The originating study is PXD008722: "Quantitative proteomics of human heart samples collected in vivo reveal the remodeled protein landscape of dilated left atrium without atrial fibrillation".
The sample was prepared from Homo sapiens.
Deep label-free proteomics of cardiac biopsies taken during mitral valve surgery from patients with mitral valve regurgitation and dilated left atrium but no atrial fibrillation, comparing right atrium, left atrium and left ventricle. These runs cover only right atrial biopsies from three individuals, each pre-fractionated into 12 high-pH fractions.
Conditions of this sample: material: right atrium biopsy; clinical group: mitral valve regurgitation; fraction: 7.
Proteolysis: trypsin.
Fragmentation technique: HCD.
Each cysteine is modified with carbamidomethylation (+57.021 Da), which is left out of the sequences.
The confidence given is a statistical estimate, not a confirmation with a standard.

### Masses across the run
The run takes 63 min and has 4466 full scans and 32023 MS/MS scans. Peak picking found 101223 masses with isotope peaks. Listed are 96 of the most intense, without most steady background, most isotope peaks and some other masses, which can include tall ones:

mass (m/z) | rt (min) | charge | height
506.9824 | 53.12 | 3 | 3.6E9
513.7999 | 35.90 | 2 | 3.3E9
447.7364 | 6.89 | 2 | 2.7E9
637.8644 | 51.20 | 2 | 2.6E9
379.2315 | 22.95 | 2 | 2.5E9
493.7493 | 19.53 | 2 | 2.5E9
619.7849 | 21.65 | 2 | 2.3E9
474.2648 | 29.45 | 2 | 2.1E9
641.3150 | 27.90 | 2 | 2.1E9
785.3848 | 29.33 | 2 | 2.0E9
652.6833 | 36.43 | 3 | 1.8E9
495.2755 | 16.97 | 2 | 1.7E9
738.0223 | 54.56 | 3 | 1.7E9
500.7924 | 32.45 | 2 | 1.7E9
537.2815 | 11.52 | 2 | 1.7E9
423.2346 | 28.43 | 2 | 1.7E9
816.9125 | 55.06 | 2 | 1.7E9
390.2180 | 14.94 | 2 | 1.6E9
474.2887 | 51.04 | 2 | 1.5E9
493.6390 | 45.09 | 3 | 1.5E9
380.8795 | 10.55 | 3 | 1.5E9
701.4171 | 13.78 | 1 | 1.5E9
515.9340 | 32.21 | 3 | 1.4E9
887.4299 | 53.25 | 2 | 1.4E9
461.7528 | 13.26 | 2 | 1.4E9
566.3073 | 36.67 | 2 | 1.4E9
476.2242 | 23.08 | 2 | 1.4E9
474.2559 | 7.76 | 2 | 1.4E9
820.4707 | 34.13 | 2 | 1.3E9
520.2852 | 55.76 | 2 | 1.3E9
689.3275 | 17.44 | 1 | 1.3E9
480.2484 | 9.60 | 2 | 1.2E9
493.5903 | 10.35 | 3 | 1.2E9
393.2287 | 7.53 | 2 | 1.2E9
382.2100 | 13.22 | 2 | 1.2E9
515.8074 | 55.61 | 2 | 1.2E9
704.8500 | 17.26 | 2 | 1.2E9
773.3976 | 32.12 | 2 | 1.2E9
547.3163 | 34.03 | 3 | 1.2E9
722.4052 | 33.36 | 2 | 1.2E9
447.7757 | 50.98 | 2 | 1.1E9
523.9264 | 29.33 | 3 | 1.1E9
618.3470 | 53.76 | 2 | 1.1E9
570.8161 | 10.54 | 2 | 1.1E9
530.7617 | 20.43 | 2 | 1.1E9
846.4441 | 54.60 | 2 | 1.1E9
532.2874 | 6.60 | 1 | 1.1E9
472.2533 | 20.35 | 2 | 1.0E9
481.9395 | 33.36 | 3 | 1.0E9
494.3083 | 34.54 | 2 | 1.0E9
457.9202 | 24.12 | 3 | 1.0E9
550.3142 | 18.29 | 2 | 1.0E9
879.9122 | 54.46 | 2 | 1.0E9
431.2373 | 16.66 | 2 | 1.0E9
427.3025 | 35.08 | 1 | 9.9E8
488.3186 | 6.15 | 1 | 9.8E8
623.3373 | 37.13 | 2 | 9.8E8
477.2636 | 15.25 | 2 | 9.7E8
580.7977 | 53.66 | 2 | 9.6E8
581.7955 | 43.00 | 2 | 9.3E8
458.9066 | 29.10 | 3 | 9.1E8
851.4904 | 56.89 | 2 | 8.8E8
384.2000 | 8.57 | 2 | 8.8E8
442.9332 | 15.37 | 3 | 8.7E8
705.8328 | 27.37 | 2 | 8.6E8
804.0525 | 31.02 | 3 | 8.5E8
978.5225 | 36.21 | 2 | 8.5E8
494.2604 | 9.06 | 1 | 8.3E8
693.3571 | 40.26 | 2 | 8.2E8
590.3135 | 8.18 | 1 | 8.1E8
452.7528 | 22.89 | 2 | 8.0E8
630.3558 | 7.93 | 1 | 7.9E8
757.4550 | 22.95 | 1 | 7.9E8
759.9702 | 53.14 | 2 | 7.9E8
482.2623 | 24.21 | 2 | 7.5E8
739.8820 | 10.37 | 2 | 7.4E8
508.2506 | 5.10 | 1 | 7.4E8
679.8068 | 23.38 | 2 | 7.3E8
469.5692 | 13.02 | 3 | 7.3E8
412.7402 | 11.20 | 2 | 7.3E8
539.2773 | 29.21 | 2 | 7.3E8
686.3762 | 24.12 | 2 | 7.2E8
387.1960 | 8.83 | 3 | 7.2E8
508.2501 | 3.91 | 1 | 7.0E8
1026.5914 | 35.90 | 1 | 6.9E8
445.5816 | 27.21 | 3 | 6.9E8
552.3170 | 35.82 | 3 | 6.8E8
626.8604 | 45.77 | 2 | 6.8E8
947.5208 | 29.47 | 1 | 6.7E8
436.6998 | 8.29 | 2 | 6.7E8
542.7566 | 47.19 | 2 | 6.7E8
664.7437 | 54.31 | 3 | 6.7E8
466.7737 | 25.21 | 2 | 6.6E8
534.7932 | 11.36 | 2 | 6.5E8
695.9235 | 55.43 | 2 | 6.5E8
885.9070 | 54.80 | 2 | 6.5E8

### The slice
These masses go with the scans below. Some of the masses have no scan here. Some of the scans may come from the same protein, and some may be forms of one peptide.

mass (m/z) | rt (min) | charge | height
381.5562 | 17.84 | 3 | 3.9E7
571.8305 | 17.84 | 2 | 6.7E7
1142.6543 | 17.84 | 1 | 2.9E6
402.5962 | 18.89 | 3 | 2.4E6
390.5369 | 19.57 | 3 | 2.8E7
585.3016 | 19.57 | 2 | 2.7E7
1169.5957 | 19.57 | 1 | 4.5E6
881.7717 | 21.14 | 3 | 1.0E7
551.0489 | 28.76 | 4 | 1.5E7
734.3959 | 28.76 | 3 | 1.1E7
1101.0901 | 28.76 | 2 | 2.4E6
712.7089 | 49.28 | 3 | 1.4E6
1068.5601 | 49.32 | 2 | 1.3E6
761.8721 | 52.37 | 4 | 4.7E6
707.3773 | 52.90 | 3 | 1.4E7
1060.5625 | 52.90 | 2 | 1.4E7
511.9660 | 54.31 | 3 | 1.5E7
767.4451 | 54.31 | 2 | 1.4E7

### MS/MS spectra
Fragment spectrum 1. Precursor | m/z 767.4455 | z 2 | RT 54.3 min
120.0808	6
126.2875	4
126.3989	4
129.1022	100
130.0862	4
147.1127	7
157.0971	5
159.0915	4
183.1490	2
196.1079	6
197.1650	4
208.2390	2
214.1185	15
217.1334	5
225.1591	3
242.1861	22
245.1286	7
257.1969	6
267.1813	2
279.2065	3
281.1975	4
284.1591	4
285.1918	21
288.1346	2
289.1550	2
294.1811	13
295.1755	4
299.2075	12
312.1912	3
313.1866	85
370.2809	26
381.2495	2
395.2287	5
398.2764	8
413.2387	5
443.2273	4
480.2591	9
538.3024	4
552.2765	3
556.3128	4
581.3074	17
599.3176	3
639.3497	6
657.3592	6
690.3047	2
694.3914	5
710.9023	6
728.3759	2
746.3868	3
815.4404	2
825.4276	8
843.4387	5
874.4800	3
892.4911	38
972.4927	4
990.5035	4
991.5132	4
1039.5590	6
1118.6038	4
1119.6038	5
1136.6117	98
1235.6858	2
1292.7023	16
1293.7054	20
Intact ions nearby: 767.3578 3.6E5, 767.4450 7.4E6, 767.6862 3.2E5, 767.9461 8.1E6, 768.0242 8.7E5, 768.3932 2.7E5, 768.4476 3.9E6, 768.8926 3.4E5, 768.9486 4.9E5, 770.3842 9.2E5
Interpreted peaks:
- 120.0808: immonium F
- 129.1022: y1-H2O
- 130.0862: y1-NH3
- 147.1127: y1
- 157.0971: int. GV
- 159.0915: immonium W
- 217.1334: int. PF-CO
- 225.1591: b2-NH3
- 242.1861: b2
- 245.1286: int. PF
- 281.1975: b3-H2O
- 285.1918: int. KGV
- 288.1346: int. TW
- 294.1811: y2
- 299.2075: b3
- 312.1912: int. PTL
- 313.1866: b6-NH3(2+)
- 370.2809: a4
- 381.2495: b4-NH3
- 398.2764: b4
- 413.2387: int. PTLT
- 443.2273: int. PFPT
- 480.2591: y3
- 556.3128: int. PFPTL
- 581.3074: y4
- 599.3176: int. PTLTW
- 657.3592: int. PFPTLT
- 694.3914: y5
- 710.9023: y12(2+)
- 746.3868: int. PTLTWF
- 874.4800: y7-H2O
- 892.4911: y7
- 1039.5590: y8
- 1118.6038: y9-H2O
- 1119.6038: y9-H2O iso1
- 1136.6117: y9
- 1235.6858: y10
- 1292.7023: y11
- 1293.7054: y11 iso1
Match: IKGVPFPTLTWFK
How sure: 99%
Next best: none close
Protein: Titin (TTN, Q8WZ42)

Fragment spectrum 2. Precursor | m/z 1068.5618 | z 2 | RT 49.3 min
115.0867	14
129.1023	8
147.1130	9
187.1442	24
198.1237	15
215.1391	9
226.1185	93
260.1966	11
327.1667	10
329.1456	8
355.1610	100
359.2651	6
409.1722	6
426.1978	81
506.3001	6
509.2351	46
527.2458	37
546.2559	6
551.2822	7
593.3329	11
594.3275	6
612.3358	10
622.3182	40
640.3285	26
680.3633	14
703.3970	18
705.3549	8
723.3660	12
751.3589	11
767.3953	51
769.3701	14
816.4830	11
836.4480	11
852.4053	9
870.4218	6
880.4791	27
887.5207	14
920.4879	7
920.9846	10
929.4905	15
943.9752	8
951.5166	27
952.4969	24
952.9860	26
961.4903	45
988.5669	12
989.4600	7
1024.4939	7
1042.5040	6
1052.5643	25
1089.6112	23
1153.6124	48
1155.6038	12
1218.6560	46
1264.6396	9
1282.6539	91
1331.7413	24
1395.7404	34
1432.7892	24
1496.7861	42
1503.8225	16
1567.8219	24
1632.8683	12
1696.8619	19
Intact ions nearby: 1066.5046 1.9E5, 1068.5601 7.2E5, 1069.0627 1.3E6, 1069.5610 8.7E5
Interpreted peaks:
- 129.1023: y1-H2O
- 147.1130: y1
- 187.1442: a2
- 198.1237: int. PQ-CO
- 215.1391: b2
- 226.1185: int. PQ
- 260.1966: y2
- 329.1456: int. QEA
- 355.1610: int. PQE
- 359.2651: y3
- 426.1978: int. PQEA
- 506.3001: y4
- 527.2458: int. PQEAT
- 551.2822: b5-H2O
- 593.3329: y5
- 612.3358: a6
- 622.3182: b6-H2O
- 640.3285: b6
- 680.3633: y6
- 703.3970: y7-CH4SO
- 723.3660: b7-H2O
- 767.3953: y7
- 816.4830: y8-CH4SO
- 836.4480: b8-H2O
- 880.4791: y8
- 887.5207: y9-CH4SO
- 929.4905: y18-CH4SO(2+)
- 951.5166: y9
- 952.9860: y18-NH3(2+)
- 961.4903: y18(2+)
- 988.5669: y10-CH4SO
- 1052.5643: y10
- 1089.6112: y11-CH4SO
- 1153.6124: y11
- 1218.6560: y12-CH4SO
- 1264.6396: y12-H2O
- 1282.6539: y12
- 1331.7413: y13-CH4SO
- 1395.7404: y13
- 1432.7892: y14-CH4SO
- 1496.7861: y14
- 1503.8225: y15-CH4SO
- 1567.8219: y15
- 1632.8683: y16-CH4SO
- 1696.8619: y16
Match: TLPQEATIETTAISSSM(ox)VIK
How sure: 99%
Next best: none close
Protein: Titin (TTN, Q8WZ42)

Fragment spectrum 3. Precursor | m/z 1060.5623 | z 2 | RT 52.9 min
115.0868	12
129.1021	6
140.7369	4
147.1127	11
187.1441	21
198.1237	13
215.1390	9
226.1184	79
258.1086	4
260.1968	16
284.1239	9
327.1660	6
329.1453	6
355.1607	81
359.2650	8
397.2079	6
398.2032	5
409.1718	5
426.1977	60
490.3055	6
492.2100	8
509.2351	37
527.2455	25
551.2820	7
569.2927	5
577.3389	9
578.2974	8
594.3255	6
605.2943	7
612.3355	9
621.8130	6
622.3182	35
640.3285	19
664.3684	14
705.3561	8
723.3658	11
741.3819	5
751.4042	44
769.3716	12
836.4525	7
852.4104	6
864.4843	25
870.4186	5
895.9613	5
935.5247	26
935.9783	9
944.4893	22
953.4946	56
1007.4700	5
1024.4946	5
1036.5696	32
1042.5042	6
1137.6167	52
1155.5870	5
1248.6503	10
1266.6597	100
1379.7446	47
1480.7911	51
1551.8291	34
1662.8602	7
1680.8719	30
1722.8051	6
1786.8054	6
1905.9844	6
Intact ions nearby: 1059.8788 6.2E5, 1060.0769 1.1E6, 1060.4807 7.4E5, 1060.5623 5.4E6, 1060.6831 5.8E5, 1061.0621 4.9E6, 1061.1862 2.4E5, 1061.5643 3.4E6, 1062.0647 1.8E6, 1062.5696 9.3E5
Relative to scan 2, the neutral mass is about 16.00 Da lighter. The peaks in common include that scan's b2, b6, y1, y2 and y3. Shifted by that mass: that scan's y4 to 490.3055, y5 to 577.3389, y6 to 664.3684, y7 to 751.4042, y8 to 864.4843.
Interpreted peaks:
- 129.1021: y1-H2O
- 147.1127: y1
- 187.1441: a2
- 198.1237: int. PQ-CO
- 215.1390: b2
- 226.1184: int. PQ
- 258.1086: int. QE
- 260.1968: y2
- 329.1453: int. QEA
- 355.1607: int. PQE
- 359.2650: y3
- 426.1977: int. PQEA
- 490.3055: y4
- 527.2455: int. PQEAT
- 551.2820: b5-H2O
- 569.2927: b5
- 577.3389: y5
- 612.3355: a6
- 622.3182: b6-H2O
- 640.3285: b6
- 664.3684: y6
- 723.3658: b7-H2O
- 741.3819: b7
- 751.4042: y7
- 836.4525: b8-H2O
- 864.4843: y8
- 895.9613: y17-H2O(2+)
- 935.5247: y9
- 944.4893: y18-H2O(2+)
- 953.4946: y18(2+)
- 1036.5696: y10
- 1137.6167: y11
- 1248.6503: y12-H2O
- 1266.6597: y12
- 1379.7446: y13
- 1480.7911: y14
- 1551.8291: y15
- 1662.8602: y16-H2O
- 1680.8719: y16
- 1905.9844: y18
Match: TLPQEATIETTAISSSMVIK
How sure: 99%
Next best: none close
Protein: Titin (TTN, Q8WZ42)

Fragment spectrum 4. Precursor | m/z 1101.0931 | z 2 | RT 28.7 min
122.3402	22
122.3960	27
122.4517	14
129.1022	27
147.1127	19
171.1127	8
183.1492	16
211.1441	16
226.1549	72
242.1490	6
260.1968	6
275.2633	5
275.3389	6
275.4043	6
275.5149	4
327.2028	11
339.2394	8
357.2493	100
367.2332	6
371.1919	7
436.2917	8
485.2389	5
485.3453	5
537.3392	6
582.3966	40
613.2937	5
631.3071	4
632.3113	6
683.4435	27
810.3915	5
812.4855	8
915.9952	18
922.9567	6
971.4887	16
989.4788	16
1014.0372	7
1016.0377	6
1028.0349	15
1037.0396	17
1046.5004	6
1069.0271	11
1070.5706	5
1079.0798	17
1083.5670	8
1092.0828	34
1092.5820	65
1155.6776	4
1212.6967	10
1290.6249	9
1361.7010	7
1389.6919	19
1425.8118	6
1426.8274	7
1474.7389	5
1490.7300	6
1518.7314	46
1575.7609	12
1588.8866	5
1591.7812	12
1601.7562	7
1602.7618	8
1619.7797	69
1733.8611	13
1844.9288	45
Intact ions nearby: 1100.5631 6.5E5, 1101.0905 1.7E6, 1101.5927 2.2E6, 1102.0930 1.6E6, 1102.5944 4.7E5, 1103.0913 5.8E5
Interpreted peaks:
- 129.1022: y1-H2O
- 147.1127: y1
- 171.1127: b2
- 183.1492: int. PI-CO
- 211.1441: int. PI
- 226.1549: int. PK
- 242.1490: b3
- 260.1968: y2
- 327.2028: int. TPK
- 339.2394: y3-H2O
- 357.2493: y3
- 371.1919: b4
- 436.2917: int. PKPI
- 485.2389: b5
- 485.3453: y4
- 582.3966: y5
- 613.2937: b6
- 683.4435: y6
- 810.3915: b15(2+)
- 812.4855: y7
- 915.9952: y16(2+)
- 971.4887: b18(2+)
- 989.4788: b9
- 1016.0377: y18(2+)
- 1028.0349: b19(2+)
- 1046.5004: b10
- 1092.0828: precursor-H2O(2+)
- 1092.5820: precursor-NH3(2+)
- 1155.6776: y10
- 1212.6967: y11
- 1290.6249: b12
- 1361.7010: a13
- 1389.6919: b13
- 1425.8118: y13
- 1426.8274: y13 iso1
- 1490.7300: a14
- 1518.7314: b14
- 1588.8866: y14
- 1591.7812: a15
- 1601.7562: b15-H2O
- 1602.7618: b15-NH3
- 1619.7797: b15
- 1844.9288: b17
Match: VAAENQYGRGPFVETPKPIK
How sure: 99%
Next best: none close
Protein: Titin (TTN, Q8WZ42)

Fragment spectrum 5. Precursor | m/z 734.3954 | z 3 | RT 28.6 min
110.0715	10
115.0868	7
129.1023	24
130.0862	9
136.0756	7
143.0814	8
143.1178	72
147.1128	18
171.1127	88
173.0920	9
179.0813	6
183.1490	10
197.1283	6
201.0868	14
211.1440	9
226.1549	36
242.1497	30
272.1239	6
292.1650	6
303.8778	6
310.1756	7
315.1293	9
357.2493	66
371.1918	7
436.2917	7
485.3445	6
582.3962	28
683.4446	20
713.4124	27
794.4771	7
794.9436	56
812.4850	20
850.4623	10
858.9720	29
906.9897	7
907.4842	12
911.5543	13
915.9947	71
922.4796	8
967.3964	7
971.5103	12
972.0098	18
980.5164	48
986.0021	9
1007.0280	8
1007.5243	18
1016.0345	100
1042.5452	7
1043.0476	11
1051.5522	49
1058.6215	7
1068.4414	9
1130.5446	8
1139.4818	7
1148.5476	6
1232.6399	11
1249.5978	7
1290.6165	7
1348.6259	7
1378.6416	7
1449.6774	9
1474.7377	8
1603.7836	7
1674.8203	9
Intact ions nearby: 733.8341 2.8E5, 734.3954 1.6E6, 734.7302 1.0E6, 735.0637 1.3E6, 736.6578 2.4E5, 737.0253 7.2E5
Same neutral mass as scan 4, in a different charge state and at about the same time. Shared peaks include that scan's y1, y3, y4, y5, y6, y7, y16(2+) and y18(2+).
Interpreted peaks:
- 115.0868: int. AA-CO
- 129.1023: y1-H2O
- 130.0862: y1-NH3
- 136.0756: immonium Y
- 143.0814: int. AA
- 143.1178: a2
- 147.1128: y1
- 171.1127: b2
- 173.0920: int. AE-CO
- 183.1490: int. PI-CO
- 201.0868: int. AE
- 211.1440: int. PI
- 226.1549: int. PK
- 242.1497: b3
- 272.1239: int. AAE
- 315.1293: int. AEN
- 357.2493: y3
- 371.1918: b4
- 436.2917: int. PKPI
- 485.3445: y4
- 582.3962: y5
- 683.4446: y6
- 713.4124: y13(2+)
- 794.4771: y7-H2O
- 794.9436: y14(2+)
- 812.4850: y7
- 850.4623: y15-NH3(2+)
- 858.9720: y15(2+)
- 906.9897: y16-H2O(2+)
- 907.4842: y16-NH3(2+)
- 911.5543: y8
- 915.9947: y16(2+)
- 972.0098: y17-NH3(2+)
- 980.5164: y17(2+)
- 1007.0280: y18-H2O(2+)
- 1007.5243: y18-NH3(2+)
- 1016.0345: y18(2+)
- 1042.5452: y19-H2O(2+)
- 1043.0476: y19-NH3(2+)
- 1051.5522: y19(2+)
- 1058.6215: y9
- 1290.6165: b12
Match: VAAENQYGRGPFVETPKPIK
How sure: 99%
Next best: none close
Protein: Titin (TTN, Q8WZ42)

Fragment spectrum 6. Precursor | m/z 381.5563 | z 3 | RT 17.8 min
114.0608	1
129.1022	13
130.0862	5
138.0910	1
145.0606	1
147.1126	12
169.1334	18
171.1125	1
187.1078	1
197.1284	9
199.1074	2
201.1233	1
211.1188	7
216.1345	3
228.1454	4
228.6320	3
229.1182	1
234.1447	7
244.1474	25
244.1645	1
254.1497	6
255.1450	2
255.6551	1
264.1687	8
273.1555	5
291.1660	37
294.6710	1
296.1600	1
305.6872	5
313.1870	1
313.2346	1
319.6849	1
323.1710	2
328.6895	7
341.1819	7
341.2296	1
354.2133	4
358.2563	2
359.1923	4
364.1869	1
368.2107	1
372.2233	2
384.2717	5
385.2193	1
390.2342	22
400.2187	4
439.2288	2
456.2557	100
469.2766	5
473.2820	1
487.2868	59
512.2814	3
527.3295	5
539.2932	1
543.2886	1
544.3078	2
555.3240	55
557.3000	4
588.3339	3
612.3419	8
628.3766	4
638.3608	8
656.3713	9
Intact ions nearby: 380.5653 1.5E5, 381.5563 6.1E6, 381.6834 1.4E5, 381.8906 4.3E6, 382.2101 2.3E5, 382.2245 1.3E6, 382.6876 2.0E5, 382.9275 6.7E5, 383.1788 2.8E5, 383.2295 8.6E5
Interpreted peaks:
- 129.1022: y1-H2O
- 130.0862: y1-NH3
- 145.0606: int. GS
- 147.1126: y1
- 169.1334: int. PV-CO
- 171.1125: int. TP-CO
- 187.1078: y4-NH3(2+)
- 197.1284: int. PV
- 199.1074: int. TP
- 201.1233: int. VT
- 211.1188: b2-NH3
- 216.1345: y2-H2O
- 228.1454: b2
- 228.6320: b4(2+)
- 229.1182: int. ID
- 234.1447: y2
- 244.1474: y5(2+)
- 254.1497: int. PVG
- 273.1555: y3-H2O
- 291.1660: y3
- 294.6710: y6(2+)
- 313.2346: a3
- 319.6849: b6-H2O(2+)
- 328.6895: b6(2+)
- 341.1819: int. PVGS
- 341.2296: b3
- 368.2107: b7-H2O(2+)
- 372.2233: y4-H2O
- 385.2193: int. RID
- 390.2342: y4
- 439.2288: b4-NH3
- 456.2557: b4
- 469.2766: y5-H2O
- 487.2868: y5
- 527.3295: a5
- 555.3240: b5
- 588.3339: y6
- 628.3766: a6
- 638.3608: b6-H2O
- 656.3713: b6
Match: ARIDVTPVGSK
How sure: 99%
Next best: none close
Protein: Titin (TTN, Q8WZ42)

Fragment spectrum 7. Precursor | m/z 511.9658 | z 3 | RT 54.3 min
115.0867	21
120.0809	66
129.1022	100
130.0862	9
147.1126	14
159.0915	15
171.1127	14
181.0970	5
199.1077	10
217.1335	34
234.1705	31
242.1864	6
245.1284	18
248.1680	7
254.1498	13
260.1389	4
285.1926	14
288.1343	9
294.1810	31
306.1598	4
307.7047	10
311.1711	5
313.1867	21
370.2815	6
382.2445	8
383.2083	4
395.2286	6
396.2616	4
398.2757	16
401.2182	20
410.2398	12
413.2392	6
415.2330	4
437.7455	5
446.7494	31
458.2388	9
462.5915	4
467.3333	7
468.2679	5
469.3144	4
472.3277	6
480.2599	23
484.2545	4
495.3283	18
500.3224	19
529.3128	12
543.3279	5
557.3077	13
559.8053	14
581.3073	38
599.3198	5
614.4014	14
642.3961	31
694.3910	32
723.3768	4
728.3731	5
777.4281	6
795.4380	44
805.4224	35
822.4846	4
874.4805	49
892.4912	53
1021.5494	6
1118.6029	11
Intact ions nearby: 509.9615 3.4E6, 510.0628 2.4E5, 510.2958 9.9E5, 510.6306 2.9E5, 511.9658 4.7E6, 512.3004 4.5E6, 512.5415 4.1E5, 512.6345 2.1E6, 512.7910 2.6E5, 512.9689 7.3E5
The same neutral mass as scan 1, at another charge and at about the same time. Shared peaks include that scan's b2, b4, y1, y2, y3, y4, y5 and y7.
Interpreted peaks:
- 120.0809: immonium F
- 129.1022: y1-H2O
- 130.0862: y1-NH3
- 147.1126: y1
- 159.0915: immonium W
- 171.1127: int. PT-CO
- 181.0970: int. PT-H2O
- 199.1077: int. PT
- 217.1335: int. PF-CO
- 242.1864: b2
- 245.1284: int. PF
- 248.1680: b5(2+)
- 254.1498: int. GVP
- 260.1389: int. TW-CO
- 285.1926: int. KGV
- 288.1343: int. TW
- 294.1810: y2
- 313.1867: b6-NH3(2+)
- 370.2815: a4
- 382.2445: int. KGVP
- 383.2083: int. LTW-H2O
- 398.2757: b4
- 401.2182: int. LTW
- 413.2392: int. PTLT
- 437.7455: y7-H2O(2+)
- 446.7494: y7(2+)
- 467.3333: a5
- 480.2599: y3
- 495.3283: b5
- 559.8053: y9-H2O(2+)
- 581.3073: y4
- 599.3198: int. PTLTW
- 614.4014: a6
- 642.3961: b6
- 694.3910: y5
- 777.4281: y6-H2O
- 795.4380: y6
- 822.4846: b8-H2O
- 874.4805: y7-H2O
- 892.4912: y7
- 1021.5494: y8-H2O
- 1118.6029: y9-H2O
Match: IKGVPFPTLTWFK
How sure: 99%
Next best: none close
Protein: Titin (TTN, Q8WZ42)

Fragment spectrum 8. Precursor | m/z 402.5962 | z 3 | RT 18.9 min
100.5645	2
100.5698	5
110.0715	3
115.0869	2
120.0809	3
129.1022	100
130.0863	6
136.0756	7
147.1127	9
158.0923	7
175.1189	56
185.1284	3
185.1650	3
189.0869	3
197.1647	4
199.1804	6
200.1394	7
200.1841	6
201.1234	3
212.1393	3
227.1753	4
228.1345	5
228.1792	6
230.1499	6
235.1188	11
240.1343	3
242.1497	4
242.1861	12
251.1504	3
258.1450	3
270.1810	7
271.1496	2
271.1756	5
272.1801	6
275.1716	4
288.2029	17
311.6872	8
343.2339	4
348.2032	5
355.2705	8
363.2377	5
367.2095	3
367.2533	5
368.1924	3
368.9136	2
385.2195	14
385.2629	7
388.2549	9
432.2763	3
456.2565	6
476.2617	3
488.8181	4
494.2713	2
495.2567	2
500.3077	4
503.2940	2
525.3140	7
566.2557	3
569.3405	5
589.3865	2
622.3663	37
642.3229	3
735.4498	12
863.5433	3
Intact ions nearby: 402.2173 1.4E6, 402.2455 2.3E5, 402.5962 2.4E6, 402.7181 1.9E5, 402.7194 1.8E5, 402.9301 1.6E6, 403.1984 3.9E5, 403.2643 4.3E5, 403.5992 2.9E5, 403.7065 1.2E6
Interpreted peaks:
- 110.0715: immonium H
- 129.1022: y1-H2O
- 130.0863: y1-NH3
- 147.1127: y1
- 212.1393: b2-H2O
- 230.1499: b2
- 258.1450: y2-NH3
- 275.1716: y2
- 311.6872: y5(2+)
- 343.2339: b3
- 348.2032: int. IPH
- 355.2705: int. LKI
- 368.9136: y9(3+)
- 388.2549: y3
- 432.2763: y7(2+)
- 476.2617: int. PHLQ
- 488.8181: y8(2+)
- 525.3140: y4
- 622.3663: y5
- 735.4498: y6
- 863.5433: y7
Match: TKLKIPHLQK
How sure: 99%
Next best: none close
Protein: Titin (TTN, Q8WZ42)

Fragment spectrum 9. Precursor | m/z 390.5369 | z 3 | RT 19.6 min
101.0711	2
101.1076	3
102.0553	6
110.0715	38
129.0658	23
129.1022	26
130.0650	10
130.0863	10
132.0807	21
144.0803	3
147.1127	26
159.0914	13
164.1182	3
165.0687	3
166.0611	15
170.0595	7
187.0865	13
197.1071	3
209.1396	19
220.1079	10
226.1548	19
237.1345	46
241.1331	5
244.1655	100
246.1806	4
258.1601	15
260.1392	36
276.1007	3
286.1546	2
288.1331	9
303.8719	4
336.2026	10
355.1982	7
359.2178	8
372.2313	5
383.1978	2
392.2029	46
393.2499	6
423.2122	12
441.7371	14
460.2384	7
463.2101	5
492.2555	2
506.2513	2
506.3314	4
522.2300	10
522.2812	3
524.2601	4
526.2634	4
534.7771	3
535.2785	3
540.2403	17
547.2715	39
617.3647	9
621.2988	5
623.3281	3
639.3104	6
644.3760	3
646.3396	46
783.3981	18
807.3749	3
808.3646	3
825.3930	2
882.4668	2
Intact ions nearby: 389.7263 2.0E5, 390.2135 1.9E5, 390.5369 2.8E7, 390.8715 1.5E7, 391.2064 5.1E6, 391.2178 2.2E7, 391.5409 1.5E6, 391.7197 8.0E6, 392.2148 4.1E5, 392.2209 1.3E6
Interpreted peaks:
- 101.1076: immonium K
- 102.0553: immonium E
- 110.0715: immonium H
- 129.1022: y1-H2O
- 130.0863: y1-NH3
- 147.1127: y1
- 159.0914: immonium W
- 209.1396: int. VH-CO
- 226.1548: y2-H2O
- 237.1345: int. VH
- 244.1655: y2
- 258.1601: int. WV-CO
- 260.1392: a2
- 286.1546: int. WV
- 288.1331: b2
- 336.2026: int. VHV
- 355.1982: y3-H2O
- 383.1978: y7-H2O(2+)
- 392.2029: y7(2+)
- 423.2122: int. WVH
- 441.7371: y8(2+)
- 460.2384: y4
- 506.2513: b4-H2O
- 522.2812: int. WVHV
- 524.2601: b4
- 526.2634: y9-NH3(2+)
- 534.7771: y9(2+)
- 535.2785: y9(2+) iso1
- 547.2715: y5
- 623.3281: b5
- 646.3396: y6
- 783.3981: y7
- 882.4668: y8
Match: TWVHVSSEPK
How sure: 99%
Next best: none close
Protein: Titin (TTN, Q8WZ42)

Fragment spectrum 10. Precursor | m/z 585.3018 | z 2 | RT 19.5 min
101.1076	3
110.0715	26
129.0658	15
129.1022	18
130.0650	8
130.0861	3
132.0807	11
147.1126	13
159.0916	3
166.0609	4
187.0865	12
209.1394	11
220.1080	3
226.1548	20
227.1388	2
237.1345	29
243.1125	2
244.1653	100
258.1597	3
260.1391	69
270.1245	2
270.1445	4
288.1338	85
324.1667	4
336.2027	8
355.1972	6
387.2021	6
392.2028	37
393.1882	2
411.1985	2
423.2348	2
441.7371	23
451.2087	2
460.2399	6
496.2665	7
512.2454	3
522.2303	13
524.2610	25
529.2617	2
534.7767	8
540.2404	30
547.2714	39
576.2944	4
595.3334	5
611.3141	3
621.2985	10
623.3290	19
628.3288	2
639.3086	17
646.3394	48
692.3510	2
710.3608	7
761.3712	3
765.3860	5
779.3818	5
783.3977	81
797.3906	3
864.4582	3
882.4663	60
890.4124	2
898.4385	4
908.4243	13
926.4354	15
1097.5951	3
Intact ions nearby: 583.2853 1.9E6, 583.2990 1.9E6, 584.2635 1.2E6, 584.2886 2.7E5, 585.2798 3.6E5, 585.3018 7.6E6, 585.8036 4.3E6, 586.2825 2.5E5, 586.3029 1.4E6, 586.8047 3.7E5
Same neutral mass as scan 9, at another charge and at about the same time. The peaks in common include that scan's y4, y5, y6, y7, y7(2+), y8, y8(2+) and y9(2+).
Interpreted peaks:
- 101.1076: immonium K
- 110.0715: immonium H
- 129.1022: y1-H2O
- 130.0861: y1-NH3
- 147.1126: y1
- 159.0916: immonium W
- 209.1394: int. VH-CO
- 226.1548: y2-H2O
- 227.1388: y2-NH3
- 237.1345: int. VH
- 244.1653: y2
- 260.1391: a2
- 270.1245: b2-H2O
- 288.1338: b2
- 324.1667: int. HVS
- 336.2027: int. VHV
- 355.1972: y3-H2O
- 387.2021: b3
- 392.2028: y7(2+)
- 411.1985: int. HVSS
- 423.2348: int. VHVS
- 441.7371: y8(2+)
- 460.2399: y4
- 496.2665: a4
- 512.2454: b9(2+)
- 524.2610: b4
- 529.2617: y5-H2O
- 534.7767: y9(2+)
- 547.2714: y5
- 576.2944: precursor-H2O(2+)
- 595.3334: a5
- 623.3290: b5
- 628.3288: y6-H2O
- 646.3394: y6
- 692.3510: b6-H2O
- 710.3608: b6
- 765.3860: y7-H2O
- 779.3818: b7-H2O
- 783.3977: y7
- 797.3906: b7
- 864.4582: y8-H2O
- 882.4663: y8
- 898.4385: a8
- 908.4243: b8-H2O
- 926.4354: b8
Match: TWVHVSSEPK
How sure: 99%
Next best: none close
Protein: Titin (TTN, Q8WZ42)

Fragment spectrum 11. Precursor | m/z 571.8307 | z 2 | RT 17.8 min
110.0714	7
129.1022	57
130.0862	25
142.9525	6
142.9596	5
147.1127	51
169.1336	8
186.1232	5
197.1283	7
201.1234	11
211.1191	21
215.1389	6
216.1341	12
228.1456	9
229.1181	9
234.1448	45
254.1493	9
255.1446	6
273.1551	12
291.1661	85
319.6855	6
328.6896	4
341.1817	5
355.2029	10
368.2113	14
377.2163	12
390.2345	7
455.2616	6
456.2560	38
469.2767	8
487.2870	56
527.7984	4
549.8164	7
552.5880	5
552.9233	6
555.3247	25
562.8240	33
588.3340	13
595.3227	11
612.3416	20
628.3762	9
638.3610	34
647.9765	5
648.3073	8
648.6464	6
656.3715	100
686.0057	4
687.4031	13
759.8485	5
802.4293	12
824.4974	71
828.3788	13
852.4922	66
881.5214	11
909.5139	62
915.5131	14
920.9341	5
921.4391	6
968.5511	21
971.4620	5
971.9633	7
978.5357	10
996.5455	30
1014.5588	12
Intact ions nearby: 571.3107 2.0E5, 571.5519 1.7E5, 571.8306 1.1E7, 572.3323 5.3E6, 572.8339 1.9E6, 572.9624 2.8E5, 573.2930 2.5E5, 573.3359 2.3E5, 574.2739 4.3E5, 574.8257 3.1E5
Same neutral mass as scan 6, at another charge and at about the same time. The peaks in common include that scan's b6, b6(2+), y1, y2, y3, y4, y5 and y6.
Interpreted peaks:
- 129.1022: y1-H2O
- 130.0862: y1-NH3
- 147.1127: y1
- 169.1336: int. PV-CO
- 197.1283: int. PV
- 201.1234: int. VT
- 211.1191: b2-NH3
- 216.1341: y2-H2O
- 228.1456: b2
- 229.1181: int. ID
- 234.1448: y2
- 254.1493: int. PVG
- 273.1551: y3-H2O
- 291.1661: y3
- 319.6855: b6-H2O(2+)
- 328.6896: b6(2+)
- 341.1817: int. PVGS
- 368.2113: b7-H2O(2+)
- 377.2163: b7(2+)
- 390.2345: y4
- 455.2616: b9(2+)
- 456.2560: b4
- 469.2767: y5-H2O
- 487.2870: y5
- 527.7984: y10-NH3(2+)
- 555.3247: b5
- 562.8240: precursor-H2O(2+)
- 588.3340: y6
- 628.3762: a6
- 638.3610: b6-H2O
- 656.3715: b6
- 687.4031: y7
- 802.4293: y8
- 824.4974: a8
- 852.4922: b8
- 881.5214: a9
- 909.5139: b9
- 915.5131: y9
- 968.5511: a10
- 978.5357: b10-H2O
- 996.5455: b10
Match: ARIDVTPVGSK
How sure: 99%
Next best: none close
Protein: Titin (TTN, Q8WZ42)

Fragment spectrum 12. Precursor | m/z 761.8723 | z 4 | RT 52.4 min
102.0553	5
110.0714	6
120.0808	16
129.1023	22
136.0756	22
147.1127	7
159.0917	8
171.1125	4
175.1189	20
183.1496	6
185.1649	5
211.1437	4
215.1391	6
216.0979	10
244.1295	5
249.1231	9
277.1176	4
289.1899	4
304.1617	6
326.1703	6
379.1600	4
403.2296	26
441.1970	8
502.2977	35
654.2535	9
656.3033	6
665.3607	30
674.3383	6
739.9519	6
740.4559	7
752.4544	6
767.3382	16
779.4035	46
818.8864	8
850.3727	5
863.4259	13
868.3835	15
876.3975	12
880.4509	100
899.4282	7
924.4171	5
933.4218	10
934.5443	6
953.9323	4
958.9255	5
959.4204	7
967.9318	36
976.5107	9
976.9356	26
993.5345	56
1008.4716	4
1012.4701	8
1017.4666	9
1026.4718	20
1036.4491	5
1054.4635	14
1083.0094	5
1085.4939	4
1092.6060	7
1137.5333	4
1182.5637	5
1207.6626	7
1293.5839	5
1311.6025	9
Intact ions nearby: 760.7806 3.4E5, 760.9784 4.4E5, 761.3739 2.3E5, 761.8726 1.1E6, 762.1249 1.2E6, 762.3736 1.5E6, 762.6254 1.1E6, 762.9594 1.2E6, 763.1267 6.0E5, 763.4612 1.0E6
Interpreted peaks:
- 102.0553: immonium E
- 136.0756: immonium Y
- 159.0917: immonium W
- 175.1189: y1
- 183.1496: int. PL-CO
- 211.1437: int. PL
- 215.1391: int. LT
- 216.0979: int. TN
- 244.1295: b2
- 304.1617: y2
- 326.1703: int. PLD
- 379.1600: int. TNY
- 403.2296: y3
- 441.1970: int. PLDD
- 502.2977: y4
- 654.2535: b5
- 656.3033: b10(2+)
- 665.3607: y5
- 767.3382: b6
- 779.4035: y6
- 818.8864: b13(2+)
- 850.3727: b7-H2O
- 863.4259: y7-NH3
- 868.3835: b7
- 876.3975: b14(2+)
- 880.4509: y7
- 924.4171: b16-H2O(2+)
- 933.4218: b16(2+)
- 967.9318: b17-H2O(2+)
- 976.5107: y8-NH3
- 976.9356: b17(2+)
- 993.5345: y8
- 1017.4666: b18-H2O(2+)
- 1026.4718: b18(2+)
- 1036.4491: b8-H2O
- 1054.4635: b8
- 1083.0094: b19(2+)
- 1092.6060: y9
- 1182.5637: b9
- 1293.5839: b10-H2O
- 1311.6025: b10
Match: KDSCYLTWKEPLDDGGSVITNYVVER
How sure: 99%
Next best: none close
Protein: Titin (TTN, Q8WZ42)

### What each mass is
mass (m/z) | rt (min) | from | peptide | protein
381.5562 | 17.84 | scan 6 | ARIDVTPVGSK | TTN
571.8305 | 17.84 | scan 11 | ARIDVTPVGSK | TTN
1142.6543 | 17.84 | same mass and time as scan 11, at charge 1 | ARIDVTPVGSK | TTN
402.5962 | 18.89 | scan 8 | TKLKIPHLQK | TTN
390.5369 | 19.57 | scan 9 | TWVHVSSEPK | TTN
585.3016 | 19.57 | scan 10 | TWVHVSSEPK | TTN
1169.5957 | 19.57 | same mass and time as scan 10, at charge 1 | TWVHVSSEPK | TTN
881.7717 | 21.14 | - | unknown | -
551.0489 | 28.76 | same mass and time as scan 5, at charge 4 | VAAENQYGRGPFVETPKPIK | TTN
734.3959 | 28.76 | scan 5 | VAAENQYGRGPFVETPKPIK | TTN
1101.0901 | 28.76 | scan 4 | VAAENQYGRGPFVETPKPIK | TTN
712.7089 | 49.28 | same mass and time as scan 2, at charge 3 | TLPQEATIETTAISSSM(ox)VIK | TTN
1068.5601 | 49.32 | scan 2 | TLPQEATIETTAISSSM(ox)VIK | TTN
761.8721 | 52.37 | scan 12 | KDSCYLTWKEPLDDGGSVITNYVVER | TTN
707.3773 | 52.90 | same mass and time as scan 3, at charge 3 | TLPQEATIETTAISSSMVIK | TTN
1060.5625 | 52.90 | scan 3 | TLPQEATIETTAISSSMVIK | TTN
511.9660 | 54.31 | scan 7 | IKGVPFPTLTWFK | TTN
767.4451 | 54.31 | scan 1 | IKGVPFPTLTWFK | TTN

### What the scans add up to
- Scans 1, 2, 3, 4, 5, 6, 7, 8, 9, 10, 11 and 12: 7 peptides of Titin (TTN, Q8WZ42). These scans cover residues 17067-17079, 17190-17199, 17491-17510, 18190-18200, 18250-18275, 18310-18329 and 18588-18597 of its 34350 residues.